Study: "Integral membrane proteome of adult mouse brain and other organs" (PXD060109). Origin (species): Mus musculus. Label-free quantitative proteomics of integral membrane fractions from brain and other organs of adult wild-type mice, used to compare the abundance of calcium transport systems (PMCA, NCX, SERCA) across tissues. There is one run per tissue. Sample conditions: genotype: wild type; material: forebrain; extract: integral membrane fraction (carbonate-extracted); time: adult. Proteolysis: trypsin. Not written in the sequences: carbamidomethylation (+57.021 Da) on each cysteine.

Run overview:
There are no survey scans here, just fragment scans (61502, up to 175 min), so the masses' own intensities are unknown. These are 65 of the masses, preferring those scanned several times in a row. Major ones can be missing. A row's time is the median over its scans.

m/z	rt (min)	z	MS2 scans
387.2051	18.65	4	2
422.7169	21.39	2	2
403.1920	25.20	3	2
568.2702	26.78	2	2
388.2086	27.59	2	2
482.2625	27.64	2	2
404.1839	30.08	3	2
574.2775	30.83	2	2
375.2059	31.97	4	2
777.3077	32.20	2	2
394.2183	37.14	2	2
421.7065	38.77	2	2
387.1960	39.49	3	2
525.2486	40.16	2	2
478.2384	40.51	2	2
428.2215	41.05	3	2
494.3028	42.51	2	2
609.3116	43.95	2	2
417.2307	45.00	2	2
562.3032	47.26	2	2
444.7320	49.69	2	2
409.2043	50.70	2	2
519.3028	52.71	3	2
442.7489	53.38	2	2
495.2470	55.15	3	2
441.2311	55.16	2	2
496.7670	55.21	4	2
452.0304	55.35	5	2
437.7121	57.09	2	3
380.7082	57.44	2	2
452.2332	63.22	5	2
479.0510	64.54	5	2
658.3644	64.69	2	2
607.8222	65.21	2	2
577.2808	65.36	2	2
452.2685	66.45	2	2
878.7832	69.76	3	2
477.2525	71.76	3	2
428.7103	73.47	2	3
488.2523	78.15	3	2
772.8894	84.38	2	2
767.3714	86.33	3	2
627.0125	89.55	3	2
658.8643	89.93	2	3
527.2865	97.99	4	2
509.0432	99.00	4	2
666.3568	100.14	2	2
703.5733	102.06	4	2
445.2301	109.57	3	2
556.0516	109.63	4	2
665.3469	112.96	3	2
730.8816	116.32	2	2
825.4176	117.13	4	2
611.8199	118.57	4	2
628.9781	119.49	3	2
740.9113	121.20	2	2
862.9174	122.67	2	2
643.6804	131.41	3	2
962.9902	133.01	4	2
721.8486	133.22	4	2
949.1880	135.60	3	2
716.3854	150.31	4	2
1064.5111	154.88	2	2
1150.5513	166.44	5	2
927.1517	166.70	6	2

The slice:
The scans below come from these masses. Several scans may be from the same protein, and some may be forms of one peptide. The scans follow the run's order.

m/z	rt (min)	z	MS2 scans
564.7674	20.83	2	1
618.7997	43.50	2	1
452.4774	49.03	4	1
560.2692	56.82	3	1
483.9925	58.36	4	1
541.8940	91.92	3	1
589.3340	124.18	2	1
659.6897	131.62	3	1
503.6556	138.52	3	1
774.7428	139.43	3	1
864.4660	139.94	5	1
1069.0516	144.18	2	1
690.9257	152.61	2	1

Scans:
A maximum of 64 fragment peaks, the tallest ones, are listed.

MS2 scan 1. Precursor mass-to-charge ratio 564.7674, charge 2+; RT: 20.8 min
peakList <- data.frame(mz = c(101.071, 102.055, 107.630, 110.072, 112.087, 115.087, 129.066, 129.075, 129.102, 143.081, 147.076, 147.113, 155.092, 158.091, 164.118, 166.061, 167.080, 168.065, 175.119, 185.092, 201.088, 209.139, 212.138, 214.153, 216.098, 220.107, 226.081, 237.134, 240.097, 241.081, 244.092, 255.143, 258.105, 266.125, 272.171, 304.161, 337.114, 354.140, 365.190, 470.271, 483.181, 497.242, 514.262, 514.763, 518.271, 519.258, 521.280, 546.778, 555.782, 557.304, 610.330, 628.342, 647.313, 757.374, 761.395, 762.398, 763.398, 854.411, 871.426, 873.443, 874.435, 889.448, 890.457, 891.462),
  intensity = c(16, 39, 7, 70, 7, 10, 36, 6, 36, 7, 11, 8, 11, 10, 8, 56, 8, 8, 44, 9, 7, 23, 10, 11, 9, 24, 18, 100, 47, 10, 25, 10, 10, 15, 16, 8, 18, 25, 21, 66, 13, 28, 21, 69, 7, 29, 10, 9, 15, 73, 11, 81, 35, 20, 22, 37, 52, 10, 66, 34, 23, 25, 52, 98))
Peptide call: EQNEASPTPR - 99%
Annotated peaks: 628.342 is y6 | 557.304 is y5 | 470.271 is y4 | 871.426 is y8 | 240.097 is b2-18 | 175.119 is y1 | 102.055 is a1 | 354.140 is b3-18 | 757.374 is y7 | 272.171 is y2 | 101.071 is immonium Q | 483.181 is b4-18 | 610.330 is y6-18 | 158.091 is y1-17 | 854.411 is y8-17 | 241.081 is b2-17 | 255.143 is y2-17 | 258.105 is b2 | 112.087 is immonium R-17

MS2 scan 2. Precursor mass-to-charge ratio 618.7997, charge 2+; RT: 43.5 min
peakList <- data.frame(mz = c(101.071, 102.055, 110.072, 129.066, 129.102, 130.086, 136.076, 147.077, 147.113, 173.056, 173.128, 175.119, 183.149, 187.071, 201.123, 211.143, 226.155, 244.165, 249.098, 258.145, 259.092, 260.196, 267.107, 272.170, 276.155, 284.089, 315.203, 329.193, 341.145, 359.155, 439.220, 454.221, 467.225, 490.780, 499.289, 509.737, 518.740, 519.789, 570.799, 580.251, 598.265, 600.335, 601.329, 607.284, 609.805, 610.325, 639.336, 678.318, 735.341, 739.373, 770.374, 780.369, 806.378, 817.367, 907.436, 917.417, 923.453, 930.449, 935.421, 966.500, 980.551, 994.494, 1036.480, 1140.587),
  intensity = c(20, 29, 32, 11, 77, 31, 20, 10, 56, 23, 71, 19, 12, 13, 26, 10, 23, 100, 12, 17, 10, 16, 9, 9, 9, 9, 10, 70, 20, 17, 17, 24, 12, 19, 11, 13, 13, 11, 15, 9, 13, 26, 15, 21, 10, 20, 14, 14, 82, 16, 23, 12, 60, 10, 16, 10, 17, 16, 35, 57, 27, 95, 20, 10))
Peptide call: TVEHMTVYEK - 99%
Annotated peaks: 129.102 is y1-18 | 173.128 is a2 | 147.113 is y1 | 110.072 is immonium H | 130.086 is y1-17 | 102.055 is immonium E | 201.123 is b2 | 454.221 is y7^2 | 770.374 is y6 | 1036.480 is y8 | 136.076 is immonium Y | 258.145 is y2-18 | 439.220 is y3 | 907.436 is y7 | 639.336 is y5 | 509.737 is y8-18^2 | 518.740 is y8^2 | 598.265 is b5 | 467.225 is b4 | 780.369 is b7-18 | 580.251 is b5-18 | 276.155 is y2
Likely co-fragmented peptide: DGEEAGAYDGPR, 2+, precursor 618.76. Ions: 173.056 is b2 | 175.119 is y1 | 272.170 is y2 | 329.193 is y3 | 607.284 is y5 | 678.318 is y6 | 735.341 is y7 | 806.378 is y8 | 935.421 is y9

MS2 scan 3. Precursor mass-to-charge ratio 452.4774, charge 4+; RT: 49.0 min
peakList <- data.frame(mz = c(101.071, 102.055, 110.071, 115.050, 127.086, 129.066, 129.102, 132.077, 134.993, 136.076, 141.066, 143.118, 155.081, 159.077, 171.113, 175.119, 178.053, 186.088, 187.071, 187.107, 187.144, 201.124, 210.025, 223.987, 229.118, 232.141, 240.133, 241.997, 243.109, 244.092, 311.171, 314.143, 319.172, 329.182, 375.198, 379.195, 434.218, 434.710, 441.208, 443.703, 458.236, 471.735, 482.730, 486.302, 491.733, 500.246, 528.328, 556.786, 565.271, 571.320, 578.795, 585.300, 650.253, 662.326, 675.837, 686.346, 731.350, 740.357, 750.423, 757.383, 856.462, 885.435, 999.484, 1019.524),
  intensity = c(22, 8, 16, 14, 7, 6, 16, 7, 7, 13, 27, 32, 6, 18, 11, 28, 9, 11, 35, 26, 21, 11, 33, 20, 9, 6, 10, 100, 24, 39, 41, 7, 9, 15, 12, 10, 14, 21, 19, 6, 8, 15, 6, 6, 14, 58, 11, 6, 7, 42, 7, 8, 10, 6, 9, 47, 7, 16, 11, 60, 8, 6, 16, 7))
Peptide call: IDVEGHHYGPSSPQRK - 90%
Annotated peaks: 101.071 is immonium Q | 129.102 is y1-18 | 740.357 is y13^2 | 110.071 is immonium H | 136.076 is immonium Y | 528.328 is y4 | 201.124 is a2 | 229.118 is b2 | 675.837 is y12^2 | 856.462 is y8 | 102.055 is immonium E | 578.795 is y10^2 | 565.271 is y15^3 | 731.350 is y13-18^2 | 1019.524 is y9

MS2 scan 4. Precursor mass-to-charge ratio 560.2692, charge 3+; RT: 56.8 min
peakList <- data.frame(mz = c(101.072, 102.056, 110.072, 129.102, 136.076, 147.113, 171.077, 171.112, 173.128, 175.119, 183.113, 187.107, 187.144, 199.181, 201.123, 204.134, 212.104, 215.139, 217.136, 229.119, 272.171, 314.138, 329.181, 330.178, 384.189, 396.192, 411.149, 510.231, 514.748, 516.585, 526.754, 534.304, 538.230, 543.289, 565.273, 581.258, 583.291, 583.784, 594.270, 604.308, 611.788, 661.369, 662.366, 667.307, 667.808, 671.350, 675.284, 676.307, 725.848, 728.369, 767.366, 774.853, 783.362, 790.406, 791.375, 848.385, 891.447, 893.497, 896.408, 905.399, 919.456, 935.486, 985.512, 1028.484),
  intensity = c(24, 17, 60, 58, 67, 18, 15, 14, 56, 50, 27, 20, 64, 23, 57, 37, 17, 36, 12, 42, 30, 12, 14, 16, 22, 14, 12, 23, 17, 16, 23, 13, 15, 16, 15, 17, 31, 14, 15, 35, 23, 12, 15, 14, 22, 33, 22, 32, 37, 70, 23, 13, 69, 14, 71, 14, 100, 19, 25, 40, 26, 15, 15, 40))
Compared with scan 3, the neutral mass is about 128.09 Da lighter. Recurring here: that scan's b2. Moved by the same mass, divided by the ion's charge: that scan's y8 to 728.369 (y7 here), y9 to 891.447 (y8 here), y10^2 to 514.748 (y9^2 here), y12^2 to 611.788 (y11^2 here), y13^2 to 676.307 (y12^2 here).
Peptide call: IDVEGHHYGPSSPQR - 99%
Annotated peaks: 891.447 is y8 | 728.369 is y7 | 783.362 is y14^2 | 136.076 is immonium Y | 110.072 is immonium H | 201.123 is a2 | 175.119 is y1 | 229.119 is b2 | 1028.484 is y9 | 725.848 is y13^2 | 671.350 is y6 | 676.307 is y12^2 | 101.072 is immonium Q | 611.788 is y11^2 | 667.808 is y12-17^2 | 514.748 is y9^2 | 102.056 is immonium E | 667.307 is y12-18^2 | 774.853 is y14-17^2

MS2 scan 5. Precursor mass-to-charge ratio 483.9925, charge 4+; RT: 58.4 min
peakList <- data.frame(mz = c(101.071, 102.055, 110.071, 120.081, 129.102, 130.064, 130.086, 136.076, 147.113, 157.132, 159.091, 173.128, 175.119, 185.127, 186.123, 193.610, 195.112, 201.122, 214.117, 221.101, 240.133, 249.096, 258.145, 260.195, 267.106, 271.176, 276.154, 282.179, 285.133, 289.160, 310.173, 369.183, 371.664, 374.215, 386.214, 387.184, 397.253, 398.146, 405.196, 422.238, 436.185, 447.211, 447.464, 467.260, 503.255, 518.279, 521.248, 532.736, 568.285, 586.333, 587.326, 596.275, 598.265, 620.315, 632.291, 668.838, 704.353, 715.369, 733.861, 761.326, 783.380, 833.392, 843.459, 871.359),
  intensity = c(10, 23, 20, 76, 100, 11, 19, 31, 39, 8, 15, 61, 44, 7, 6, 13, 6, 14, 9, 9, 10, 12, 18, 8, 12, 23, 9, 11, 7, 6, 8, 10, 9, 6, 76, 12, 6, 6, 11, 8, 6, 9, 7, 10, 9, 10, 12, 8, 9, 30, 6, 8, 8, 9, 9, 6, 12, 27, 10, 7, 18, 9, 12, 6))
Compared with scan 2, the neutral mass is about 696.36 Da heavier. Shared peaks include that scan's b2 and b5. Moved by the same mass: scan 2's y1 to 843.459 (y7 here).
Peptide call: TVEHMTVYEKESIPNR - 99%
Annotated peaks: 386.214 is y3 | 173.128 is a2 | 175.119 is y1 | 136.076 is immonium Y | 586.333 is y5 | 715.369 is y6 | 102.055 is immonium E | 110.071 is immonium H | 201.122 is b2 | 193.610 is y3^2 | 387.184 is internal EKE | 843.459 is y7 | 369.183 is y3-17 | 733.861 is y12^2 | 568.285 is y9^2 | 598.265 is b5 | 422.238 is y7^2 | 289.160 is y2 | 398.146 is internal EHM
Likely co-fragmented peptide: FHRDADETKEWIEEK, 4+, precursor 483.98. Ions: 147.113 is y1 | 276.154 is y2 | 285.133 is b2 | 405.196 is y3 | 518.279 is y4 | 704.353 is y5 | 871.359 is b7

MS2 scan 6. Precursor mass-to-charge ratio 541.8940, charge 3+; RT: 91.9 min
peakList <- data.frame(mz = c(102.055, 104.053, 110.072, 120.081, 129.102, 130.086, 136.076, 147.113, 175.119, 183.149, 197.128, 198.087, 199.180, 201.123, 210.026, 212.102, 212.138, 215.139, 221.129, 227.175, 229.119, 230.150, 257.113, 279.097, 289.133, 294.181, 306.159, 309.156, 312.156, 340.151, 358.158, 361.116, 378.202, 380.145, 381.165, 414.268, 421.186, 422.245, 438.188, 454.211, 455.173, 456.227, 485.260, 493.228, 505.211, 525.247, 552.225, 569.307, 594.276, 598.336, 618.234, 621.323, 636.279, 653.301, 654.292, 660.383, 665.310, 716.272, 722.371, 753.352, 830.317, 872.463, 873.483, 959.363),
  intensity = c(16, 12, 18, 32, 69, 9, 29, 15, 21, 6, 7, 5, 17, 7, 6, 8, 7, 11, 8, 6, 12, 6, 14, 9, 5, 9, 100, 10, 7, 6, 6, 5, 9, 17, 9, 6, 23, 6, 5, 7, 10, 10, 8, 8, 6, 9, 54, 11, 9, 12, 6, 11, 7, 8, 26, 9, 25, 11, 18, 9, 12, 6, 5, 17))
Peptide call: GWHGYDNELMDMR - 99%
Annotated peaks: 306.159 is y2 | 552.225 is y4 | 136.076 is immonium Y | 665.310 is y5 | 421.186 is y3 | 175.119 is y1 | 110.072 is immonium H | 959.363 is b8 | 102.055 is immonium E | 830.317 is b7 | 104.053 is immonium M | 716.272 is b6 | 381.165 is b3 | 289.133 is y2-17 | 438.188 is b4

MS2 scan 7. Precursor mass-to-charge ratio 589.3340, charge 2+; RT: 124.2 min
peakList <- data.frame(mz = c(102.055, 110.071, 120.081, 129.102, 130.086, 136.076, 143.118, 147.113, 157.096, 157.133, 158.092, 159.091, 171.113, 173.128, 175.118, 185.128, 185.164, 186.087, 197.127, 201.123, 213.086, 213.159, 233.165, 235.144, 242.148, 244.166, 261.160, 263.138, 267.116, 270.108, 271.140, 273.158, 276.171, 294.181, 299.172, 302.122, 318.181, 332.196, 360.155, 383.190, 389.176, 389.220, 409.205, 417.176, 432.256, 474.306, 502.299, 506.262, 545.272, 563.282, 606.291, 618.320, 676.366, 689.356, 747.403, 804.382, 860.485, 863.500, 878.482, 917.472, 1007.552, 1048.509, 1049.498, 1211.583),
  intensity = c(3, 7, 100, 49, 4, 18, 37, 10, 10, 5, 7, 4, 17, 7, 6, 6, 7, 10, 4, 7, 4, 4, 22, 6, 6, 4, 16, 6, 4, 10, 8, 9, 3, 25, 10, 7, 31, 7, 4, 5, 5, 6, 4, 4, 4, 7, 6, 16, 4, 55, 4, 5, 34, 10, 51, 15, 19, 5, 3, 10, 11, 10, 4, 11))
Peptide call: GIFLAIGPDFK - 99%
Annotated peaks: 120.081 is immonium F | 563.282 is y5 | 747.403 is y7 | 129.102 is y1-18 | 143.118 is a2 | 676.366 is y6 | 318.181 is b3 | 294.181 is y2 | 233.165 is internal IF-28 | 860.485 is y8 | 171.113 is b2 | 261.160 is internal IF | 506.262 is y4 | 1007.552 is y9 | 147.113 is y1 | 270.108 is internal GPD | 474.306 is a5 | 332.196 is internal FLA | 185.128 is internal LA | 502.299 is b5 | 242.148 is internal AIG | 157.133 is internal LA-28 | 383.190 is internal IGPD | 360.155 is internal PDF | 417.176 is internal GPDF | 130.086 is y1-17 | 545.272 is y5-18 | 409.205 is y3 | 213.086 is internal PD | 276.171 is y2-18
Likely co-fragmented peptide: GVNAIVYMIDAADREK, 3+, precursor 588.97. Ions: 157.096 is b2 | 271.140 is b3 | 432.256 is y3 | 618.320 is y5 | 689.356 is y6 | 804.382 is y7 | 917.472 is y8 | 1048.509 is y9

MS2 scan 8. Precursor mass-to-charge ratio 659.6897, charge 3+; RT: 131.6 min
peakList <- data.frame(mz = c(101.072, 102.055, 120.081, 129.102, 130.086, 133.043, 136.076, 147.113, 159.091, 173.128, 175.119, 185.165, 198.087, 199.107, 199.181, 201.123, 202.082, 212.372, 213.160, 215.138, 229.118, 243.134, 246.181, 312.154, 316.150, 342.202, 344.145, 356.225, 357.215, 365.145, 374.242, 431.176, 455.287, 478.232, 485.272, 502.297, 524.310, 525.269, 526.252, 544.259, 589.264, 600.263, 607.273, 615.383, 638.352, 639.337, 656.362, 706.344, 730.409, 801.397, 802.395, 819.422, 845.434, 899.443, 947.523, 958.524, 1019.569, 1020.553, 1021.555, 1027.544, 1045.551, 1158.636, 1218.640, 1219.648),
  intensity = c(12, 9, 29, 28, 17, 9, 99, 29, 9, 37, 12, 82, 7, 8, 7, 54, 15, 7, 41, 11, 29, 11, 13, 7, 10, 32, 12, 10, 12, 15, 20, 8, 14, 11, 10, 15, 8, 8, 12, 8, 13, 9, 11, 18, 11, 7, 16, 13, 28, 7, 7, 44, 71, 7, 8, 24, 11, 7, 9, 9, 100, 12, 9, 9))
Peptide call: VIELSNYISLDDLQQVK - 99%
Annotated peaks: 1045.551 is y9 | 136.076 is immonium Y | 185.165 is a2 | 845.434 is y7 | 201.123 is internal LS | 819.422 is b7 | 213.160 is b2 | 173.128 is internal LS-28 | 342.202 is b3 | 147.113 is y1 | 229.118 is internal LD | 129.102 is y1-18 | 730.409 is y6 | 958.524 is y8 | 374.242 is y3 | 615.383 is y5 | 130.086 is y1-17 | 656.362 is b6 | 202.082 is internal SN | 502.297 is y4 | 365.145 is internal SNY | 455.287 is b4 | 246.181 is y2 | 357.215 is y3-17 | 344.145 is internal LDD | 1158.636 is y10 | 101.072 is immonium Q | 638.352 is b6-18 | 243.134 is internal IE | 215.138 is internal IE-28 | 478.232 is internal LSNY | 316.150 is internal SLD | 485.272 is y4-17 | 102.055 is immonium E | 1027.544 is y9-18 | 524.310 is b5-18 | 431.176 is internal SLDD | 802.395 is b7-17 | 639.337 is b6-17

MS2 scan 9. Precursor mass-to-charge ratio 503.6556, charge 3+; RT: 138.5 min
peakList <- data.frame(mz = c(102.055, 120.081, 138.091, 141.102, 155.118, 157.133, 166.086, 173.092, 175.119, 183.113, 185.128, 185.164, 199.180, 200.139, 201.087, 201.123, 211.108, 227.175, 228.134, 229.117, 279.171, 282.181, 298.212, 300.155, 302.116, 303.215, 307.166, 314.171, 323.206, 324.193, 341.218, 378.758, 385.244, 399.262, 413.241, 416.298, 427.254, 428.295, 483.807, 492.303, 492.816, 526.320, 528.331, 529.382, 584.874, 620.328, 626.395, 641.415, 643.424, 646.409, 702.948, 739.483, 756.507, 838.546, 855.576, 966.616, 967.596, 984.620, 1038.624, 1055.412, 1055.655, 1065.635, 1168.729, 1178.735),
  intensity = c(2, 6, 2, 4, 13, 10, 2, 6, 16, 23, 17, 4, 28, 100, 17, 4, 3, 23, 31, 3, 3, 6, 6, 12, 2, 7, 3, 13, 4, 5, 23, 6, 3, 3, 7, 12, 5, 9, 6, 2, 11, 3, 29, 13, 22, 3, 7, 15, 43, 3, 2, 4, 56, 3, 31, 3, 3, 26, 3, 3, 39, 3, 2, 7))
Peptide call: NLLLAEVINIIKR - 99%
Annotated peaks: 200.139 is a2 | 756.507 is y6 | 643.424 is y5 | 1055.655 is y9 | 855.576 is y7 | 228.134 is b2 | 528.331 is y9^2 | 199.180 is internal LL-28 | 984.620 is y8 | 227.175 is internal LL | 341.218 is b3 | 584.874 is y10^2 | 201.087 is internal AE | 185.128 is internal LA | 175.119 is y1 | 641.415 is y11^2 | 314.171 is internal LAE | 529.382 is y4 | 416.298 is y3 | 300.155 is internal AEV | 492.816 is y8^2 | 157.133 is internal LA-28 | 428.295 is y7^2 | 413.241 is internal LAEV | 626.395 is y5-17 | 303.215 is y2 | 298.212 is internal LLA | 483.807 is y8-18^2 | 378.758 is y6^2 | 173.092 is internal AE-28 | 427.254 is internal LLAE | 324.193 is b3-17 | 201.123 is internal EV-28 | 739.483 is y6-17 | 323.206 is b3-18 | 838.546 is y7-17 | 211.108 is b2-17 | 966.616 is y8-18 | 229.117 is internal EV | 967.596 is y8-17 | 1038.624 is y9-17 | 102.055 is immonium E

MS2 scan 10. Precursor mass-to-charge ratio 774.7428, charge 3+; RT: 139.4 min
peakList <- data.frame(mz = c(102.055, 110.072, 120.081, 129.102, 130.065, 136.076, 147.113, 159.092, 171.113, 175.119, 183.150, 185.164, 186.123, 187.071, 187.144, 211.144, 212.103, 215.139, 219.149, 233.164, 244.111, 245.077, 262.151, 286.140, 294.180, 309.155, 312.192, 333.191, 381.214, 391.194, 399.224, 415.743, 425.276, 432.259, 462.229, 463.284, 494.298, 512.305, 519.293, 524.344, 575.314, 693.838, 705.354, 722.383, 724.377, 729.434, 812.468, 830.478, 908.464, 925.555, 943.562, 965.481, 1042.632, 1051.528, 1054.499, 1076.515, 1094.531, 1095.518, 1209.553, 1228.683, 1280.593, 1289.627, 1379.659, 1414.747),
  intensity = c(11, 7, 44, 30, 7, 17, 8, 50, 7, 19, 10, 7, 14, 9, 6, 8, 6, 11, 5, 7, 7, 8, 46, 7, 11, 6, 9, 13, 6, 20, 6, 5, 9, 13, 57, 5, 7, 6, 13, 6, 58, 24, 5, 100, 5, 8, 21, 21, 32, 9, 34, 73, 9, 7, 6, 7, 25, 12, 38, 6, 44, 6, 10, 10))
Peptide call: GKFVSPLTLVADEGWFIAESR - 99%
Annotated peaks: 722.383 is y6 | 965.481 is y8 | 575.314 is y5 | 462.229 is y4 | 159.092 is immonium W | 262.151 is y2 | 1280.593 is y11 | 120.081 is immonium F | 1209.553 is y10 | 943.562 is b9 | 908.464 is y7 | 1094.531 is y9 | 830.478 is b8 | 812.468 is b8-18 | 391.194 is y3 | 175.119 is y1 | 186.123 is b2 | 333.191 is b3 | 432.259 is b4 | 519.293 is b5 | 294.180 is internal PLT-18 | 102.055 is immonium E | 215.139 is internal LT | 183.150 is internal PL-28 | 1414.747 is b14 | 1379.659 is y12 | 312.192 is internal PLT | 425.276 is internal PLTL | 187.071 is internal AD | 1042.632 is b10 | 925.555 is b9-18 | 245.077 is internal DE | 211.144 is internal PL | 729.434 is b7 | 1076.515 is y9-18 | 286.140 is internal VAD | 171.113 is internal VA | 524.344 is internal PLTLV | 187.144 is internal LT-28 | 399.224 is internal SPLT | 1228.683 is b12 | 705.354 is y6-17 | 463.284 is b9-18^2 | 415.743 is b8^2

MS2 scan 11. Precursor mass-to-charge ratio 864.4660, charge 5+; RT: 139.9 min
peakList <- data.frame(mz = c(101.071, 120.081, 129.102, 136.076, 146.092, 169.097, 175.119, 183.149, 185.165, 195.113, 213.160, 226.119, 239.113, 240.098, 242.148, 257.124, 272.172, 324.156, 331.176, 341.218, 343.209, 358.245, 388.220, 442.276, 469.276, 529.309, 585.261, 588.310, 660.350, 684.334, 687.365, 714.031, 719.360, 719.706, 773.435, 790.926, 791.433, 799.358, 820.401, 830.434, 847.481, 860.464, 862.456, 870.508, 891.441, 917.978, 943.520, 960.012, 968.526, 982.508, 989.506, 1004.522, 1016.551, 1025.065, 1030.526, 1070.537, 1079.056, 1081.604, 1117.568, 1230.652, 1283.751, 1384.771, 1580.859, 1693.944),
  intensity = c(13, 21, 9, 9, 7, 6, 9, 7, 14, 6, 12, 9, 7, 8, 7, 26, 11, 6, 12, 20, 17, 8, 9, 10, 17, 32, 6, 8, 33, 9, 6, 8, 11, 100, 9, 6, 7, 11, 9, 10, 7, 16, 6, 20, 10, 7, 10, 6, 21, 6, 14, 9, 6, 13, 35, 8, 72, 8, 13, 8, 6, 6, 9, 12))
Peptide call: LVQQPQNASTFINRPALGILPPENFVDKLQESLMSVAPR - 90%
Annotated peaks: 719.706 is y19^3 | 1079.056 is y19^2 | 1030.526 is y18^2 | 660.350 is y6 | 529.309 is y5 | 257.124 is internal QQ | 120.081 is immonium F | 968.526 is b18^2 | 341.218 is b3 | 469.276 is b4 | 343.209 is y3 | 860.464 is y8 | 185.165 is a2 | 989.506 is y9 | 1117.568 is y10 | 1025.065 is b19^2 | 101.071 is immonium Q | 213.160 is b2 | 272.172 is y2 | 442.276 is y4 | 175.119 is y1 | 684.334 is internal PPENFV | 226.119 is internal QP | 773.435 is y7 | 1230.652 is y11 | 1081.604 is b20^2 | 1070.537 is y19-17^2 | 242.148 is internal LQ | 1016.551 is b19-17^2 | 169.097 is internal PA | 324.156 is internal PPE | 960.012 is b18-17^2 | 195.113 is internal PP

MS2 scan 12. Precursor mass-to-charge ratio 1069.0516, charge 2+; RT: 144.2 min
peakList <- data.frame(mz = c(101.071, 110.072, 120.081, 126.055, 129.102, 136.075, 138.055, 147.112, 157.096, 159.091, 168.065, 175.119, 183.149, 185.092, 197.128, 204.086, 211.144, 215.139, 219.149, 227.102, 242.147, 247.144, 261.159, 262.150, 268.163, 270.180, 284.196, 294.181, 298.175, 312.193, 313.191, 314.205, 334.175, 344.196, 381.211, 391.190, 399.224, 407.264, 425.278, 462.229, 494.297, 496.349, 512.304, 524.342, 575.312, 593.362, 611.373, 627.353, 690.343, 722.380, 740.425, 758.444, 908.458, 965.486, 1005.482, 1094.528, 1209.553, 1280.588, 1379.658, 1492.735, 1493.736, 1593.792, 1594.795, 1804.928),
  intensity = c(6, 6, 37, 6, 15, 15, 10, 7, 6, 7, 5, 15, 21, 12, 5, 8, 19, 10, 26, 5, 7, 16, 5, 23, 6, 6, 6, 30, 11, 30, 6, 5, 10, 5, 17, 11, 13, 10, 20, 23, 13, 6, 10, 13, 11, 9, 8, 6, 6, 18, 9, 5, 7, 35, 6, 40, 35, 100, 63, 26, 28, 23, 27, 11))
Against scan 10, the neutral mass is about 185.12 Da lighter. The peaks in common include that scan's y5, y6, y7, y8, y9, y10, y11 and y12. Shifted by that mass: scan 10's b4 to 247.144 (b2 here), b5 to 334.175 (b3 here), b9 to 758.444 (b7 here).
Peptide call: FVSPLTLVADEGWFIAESR - 99%
Annotated peaks: 1280.588 is y11 | 1379.658 is y12 | 1094.528 is y9 | 120.081 is immonium F | 965.486 is y8 | 1209.553 is y10 | 312.193 is internal PLT | 294.181 is internal PLT-18 | 1493.736 is y13 iso1 | 1594.795 is y14 iso1 | 219.149 is a2 | 1492.735 is y13 | 462.229 is y4 | 1593.792 is y14 | 262.150 is y2 | 183.149 is internal PL-28 | 425.278 is internal PLTL | 211.144 is internal PL | 722.380 is y6 | 247.144 is b2 | 175.119 is y1 | 399.224 is internal SPLT | 524.342 is internal PLTLV | 185.092 is internal SP | 391.190 is y3 | 298.175 is internal SPL | 575.312 is y5 | 215.139 is internal LT | 334.175 is b3 | 740.425 is b7-18 | 908.458 is y7 | 159.091 is immonium W | 157.096 is internal SP-28 | 690.343 is y12^2 | 284.196 is internal LVA | 627.353 is b6-18 | 758.444 is b7 | 197.128 is internal LT-18 | 314.205 is internal TLV | 261.159 is internal FI

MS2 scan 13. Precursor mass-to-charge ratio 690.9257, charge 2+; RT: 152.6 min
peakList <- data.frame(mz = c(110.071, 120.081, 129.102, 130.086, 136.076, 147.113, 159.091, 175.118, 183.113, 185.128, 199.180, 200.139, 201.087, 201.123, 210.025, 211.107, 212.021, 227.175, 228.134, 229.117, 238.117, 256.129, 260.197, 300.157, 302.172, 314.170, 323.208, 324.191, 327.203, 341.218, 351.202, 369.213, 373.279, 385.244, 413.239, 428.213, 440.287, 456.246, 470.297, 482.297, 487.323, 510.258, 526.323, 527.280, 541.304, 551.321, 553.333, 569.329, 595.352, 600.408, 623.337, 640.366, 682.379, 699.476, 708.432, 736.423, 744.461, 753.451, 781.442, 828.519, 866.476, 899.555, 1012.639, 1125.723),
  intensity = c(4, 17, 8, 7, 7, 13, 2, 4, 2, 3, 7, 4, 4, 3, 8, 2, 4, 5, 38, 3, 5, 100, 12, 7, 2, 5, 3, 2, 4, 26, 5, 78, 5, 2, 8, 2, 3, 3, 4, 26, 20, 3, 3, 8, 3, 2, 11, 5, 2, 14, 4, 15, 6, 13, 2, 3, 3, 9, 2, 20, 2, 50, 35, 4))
Peptide call: [Formyl]-NLLLAEVINIIK - 85%
Annotated peaks: 256.129 is b2 | 369.213 is b3 | 899.555 is y8 | 228.134 is a2 | 1012.639 is y9 | 341.218 is a3 | 482.297 is b4 | 828.519 is y7 | 487.323 is y4 | 600.408 is y5 | 699.476 is y6 | 147.113 is y1 | 260.197 is y2 | 553.333 is b5 | 753.451 is a7 | 413.239 is internal LAEV | 129.102 is y1-18 | 300.157 is internal AEV | 199.180 is internal LL-28 | 130.086 is y1-17 | 682.379 is b6 | 373.279 is y3 | 314.170 is internal LAE | 238.117 is b2-18 | 227.175 is internal LL | 351.202 is b3-18 | 1125.723 is y10 | 201.087 is internal AE | 470.297 is y4-17 | 327.203 is internal VIN | 185.128 is internal LA | 440.287 is internal VINI | 456.246 is internal EVIN | 201.123 is internal EV-28 | 229.117 is internal EV | 211.107 is internal EV-18 | 781.442 is b7

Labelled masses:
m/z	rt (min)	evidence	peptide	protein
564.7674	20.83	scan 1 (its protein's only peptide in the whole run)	EQNEASPTPR	Tinagl1 (rests on one peptide)
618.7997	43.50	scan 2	TVEHMTVYEK	Enpp6
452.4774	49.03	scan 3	IDVEGHHYGPSSPQRK	Enpp6
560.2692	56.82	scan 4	IDVEGHHYGPSSPQR	Enpp6
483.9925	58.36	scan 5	TVEHMTVYEKESIPNR	Enpp6
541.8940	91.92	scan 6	GWHGYDNELMDMR	Enpp6
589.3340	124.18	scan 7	GIFLAIGPDFK	Enpp6
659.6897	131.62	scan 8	VIELSNYISLDDLQQVK	Enpp6
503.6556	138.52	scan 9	NLLLAEVINIIKR	Abat
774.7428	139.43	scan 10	GKFVSPLTLVADEGWFIAESR	Enpp6
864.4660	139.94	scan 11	LVQQPQNASTFINRPALGILPPENFVDKLQESLMSVAPR	Abat
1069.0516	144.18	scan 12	FVSPLTLVADEGWFIAESR	Enpp6
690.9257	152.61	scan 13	[Formyl]-NLLLAEVINIIK	Abat

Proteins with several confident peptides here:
- Scans 2, 3, 4, 5, 6, 7, 8, 10 and 12: 9 peptides of Glycerophosphocholine cholinephosphodiesterase ENPP6 (Enpp6, Q8BGN3). These scans cover residues 192-207, 252-268, 292-307, 313-333 and 352-375 of its 440 residues.
- Scans 9, 11 and 13: 3 peptides of 4-aminobutyrate aminotransferase, mitochondrial (Abat, P61922). These scans cover residues 115-153 and 389-401 of its 500 residues.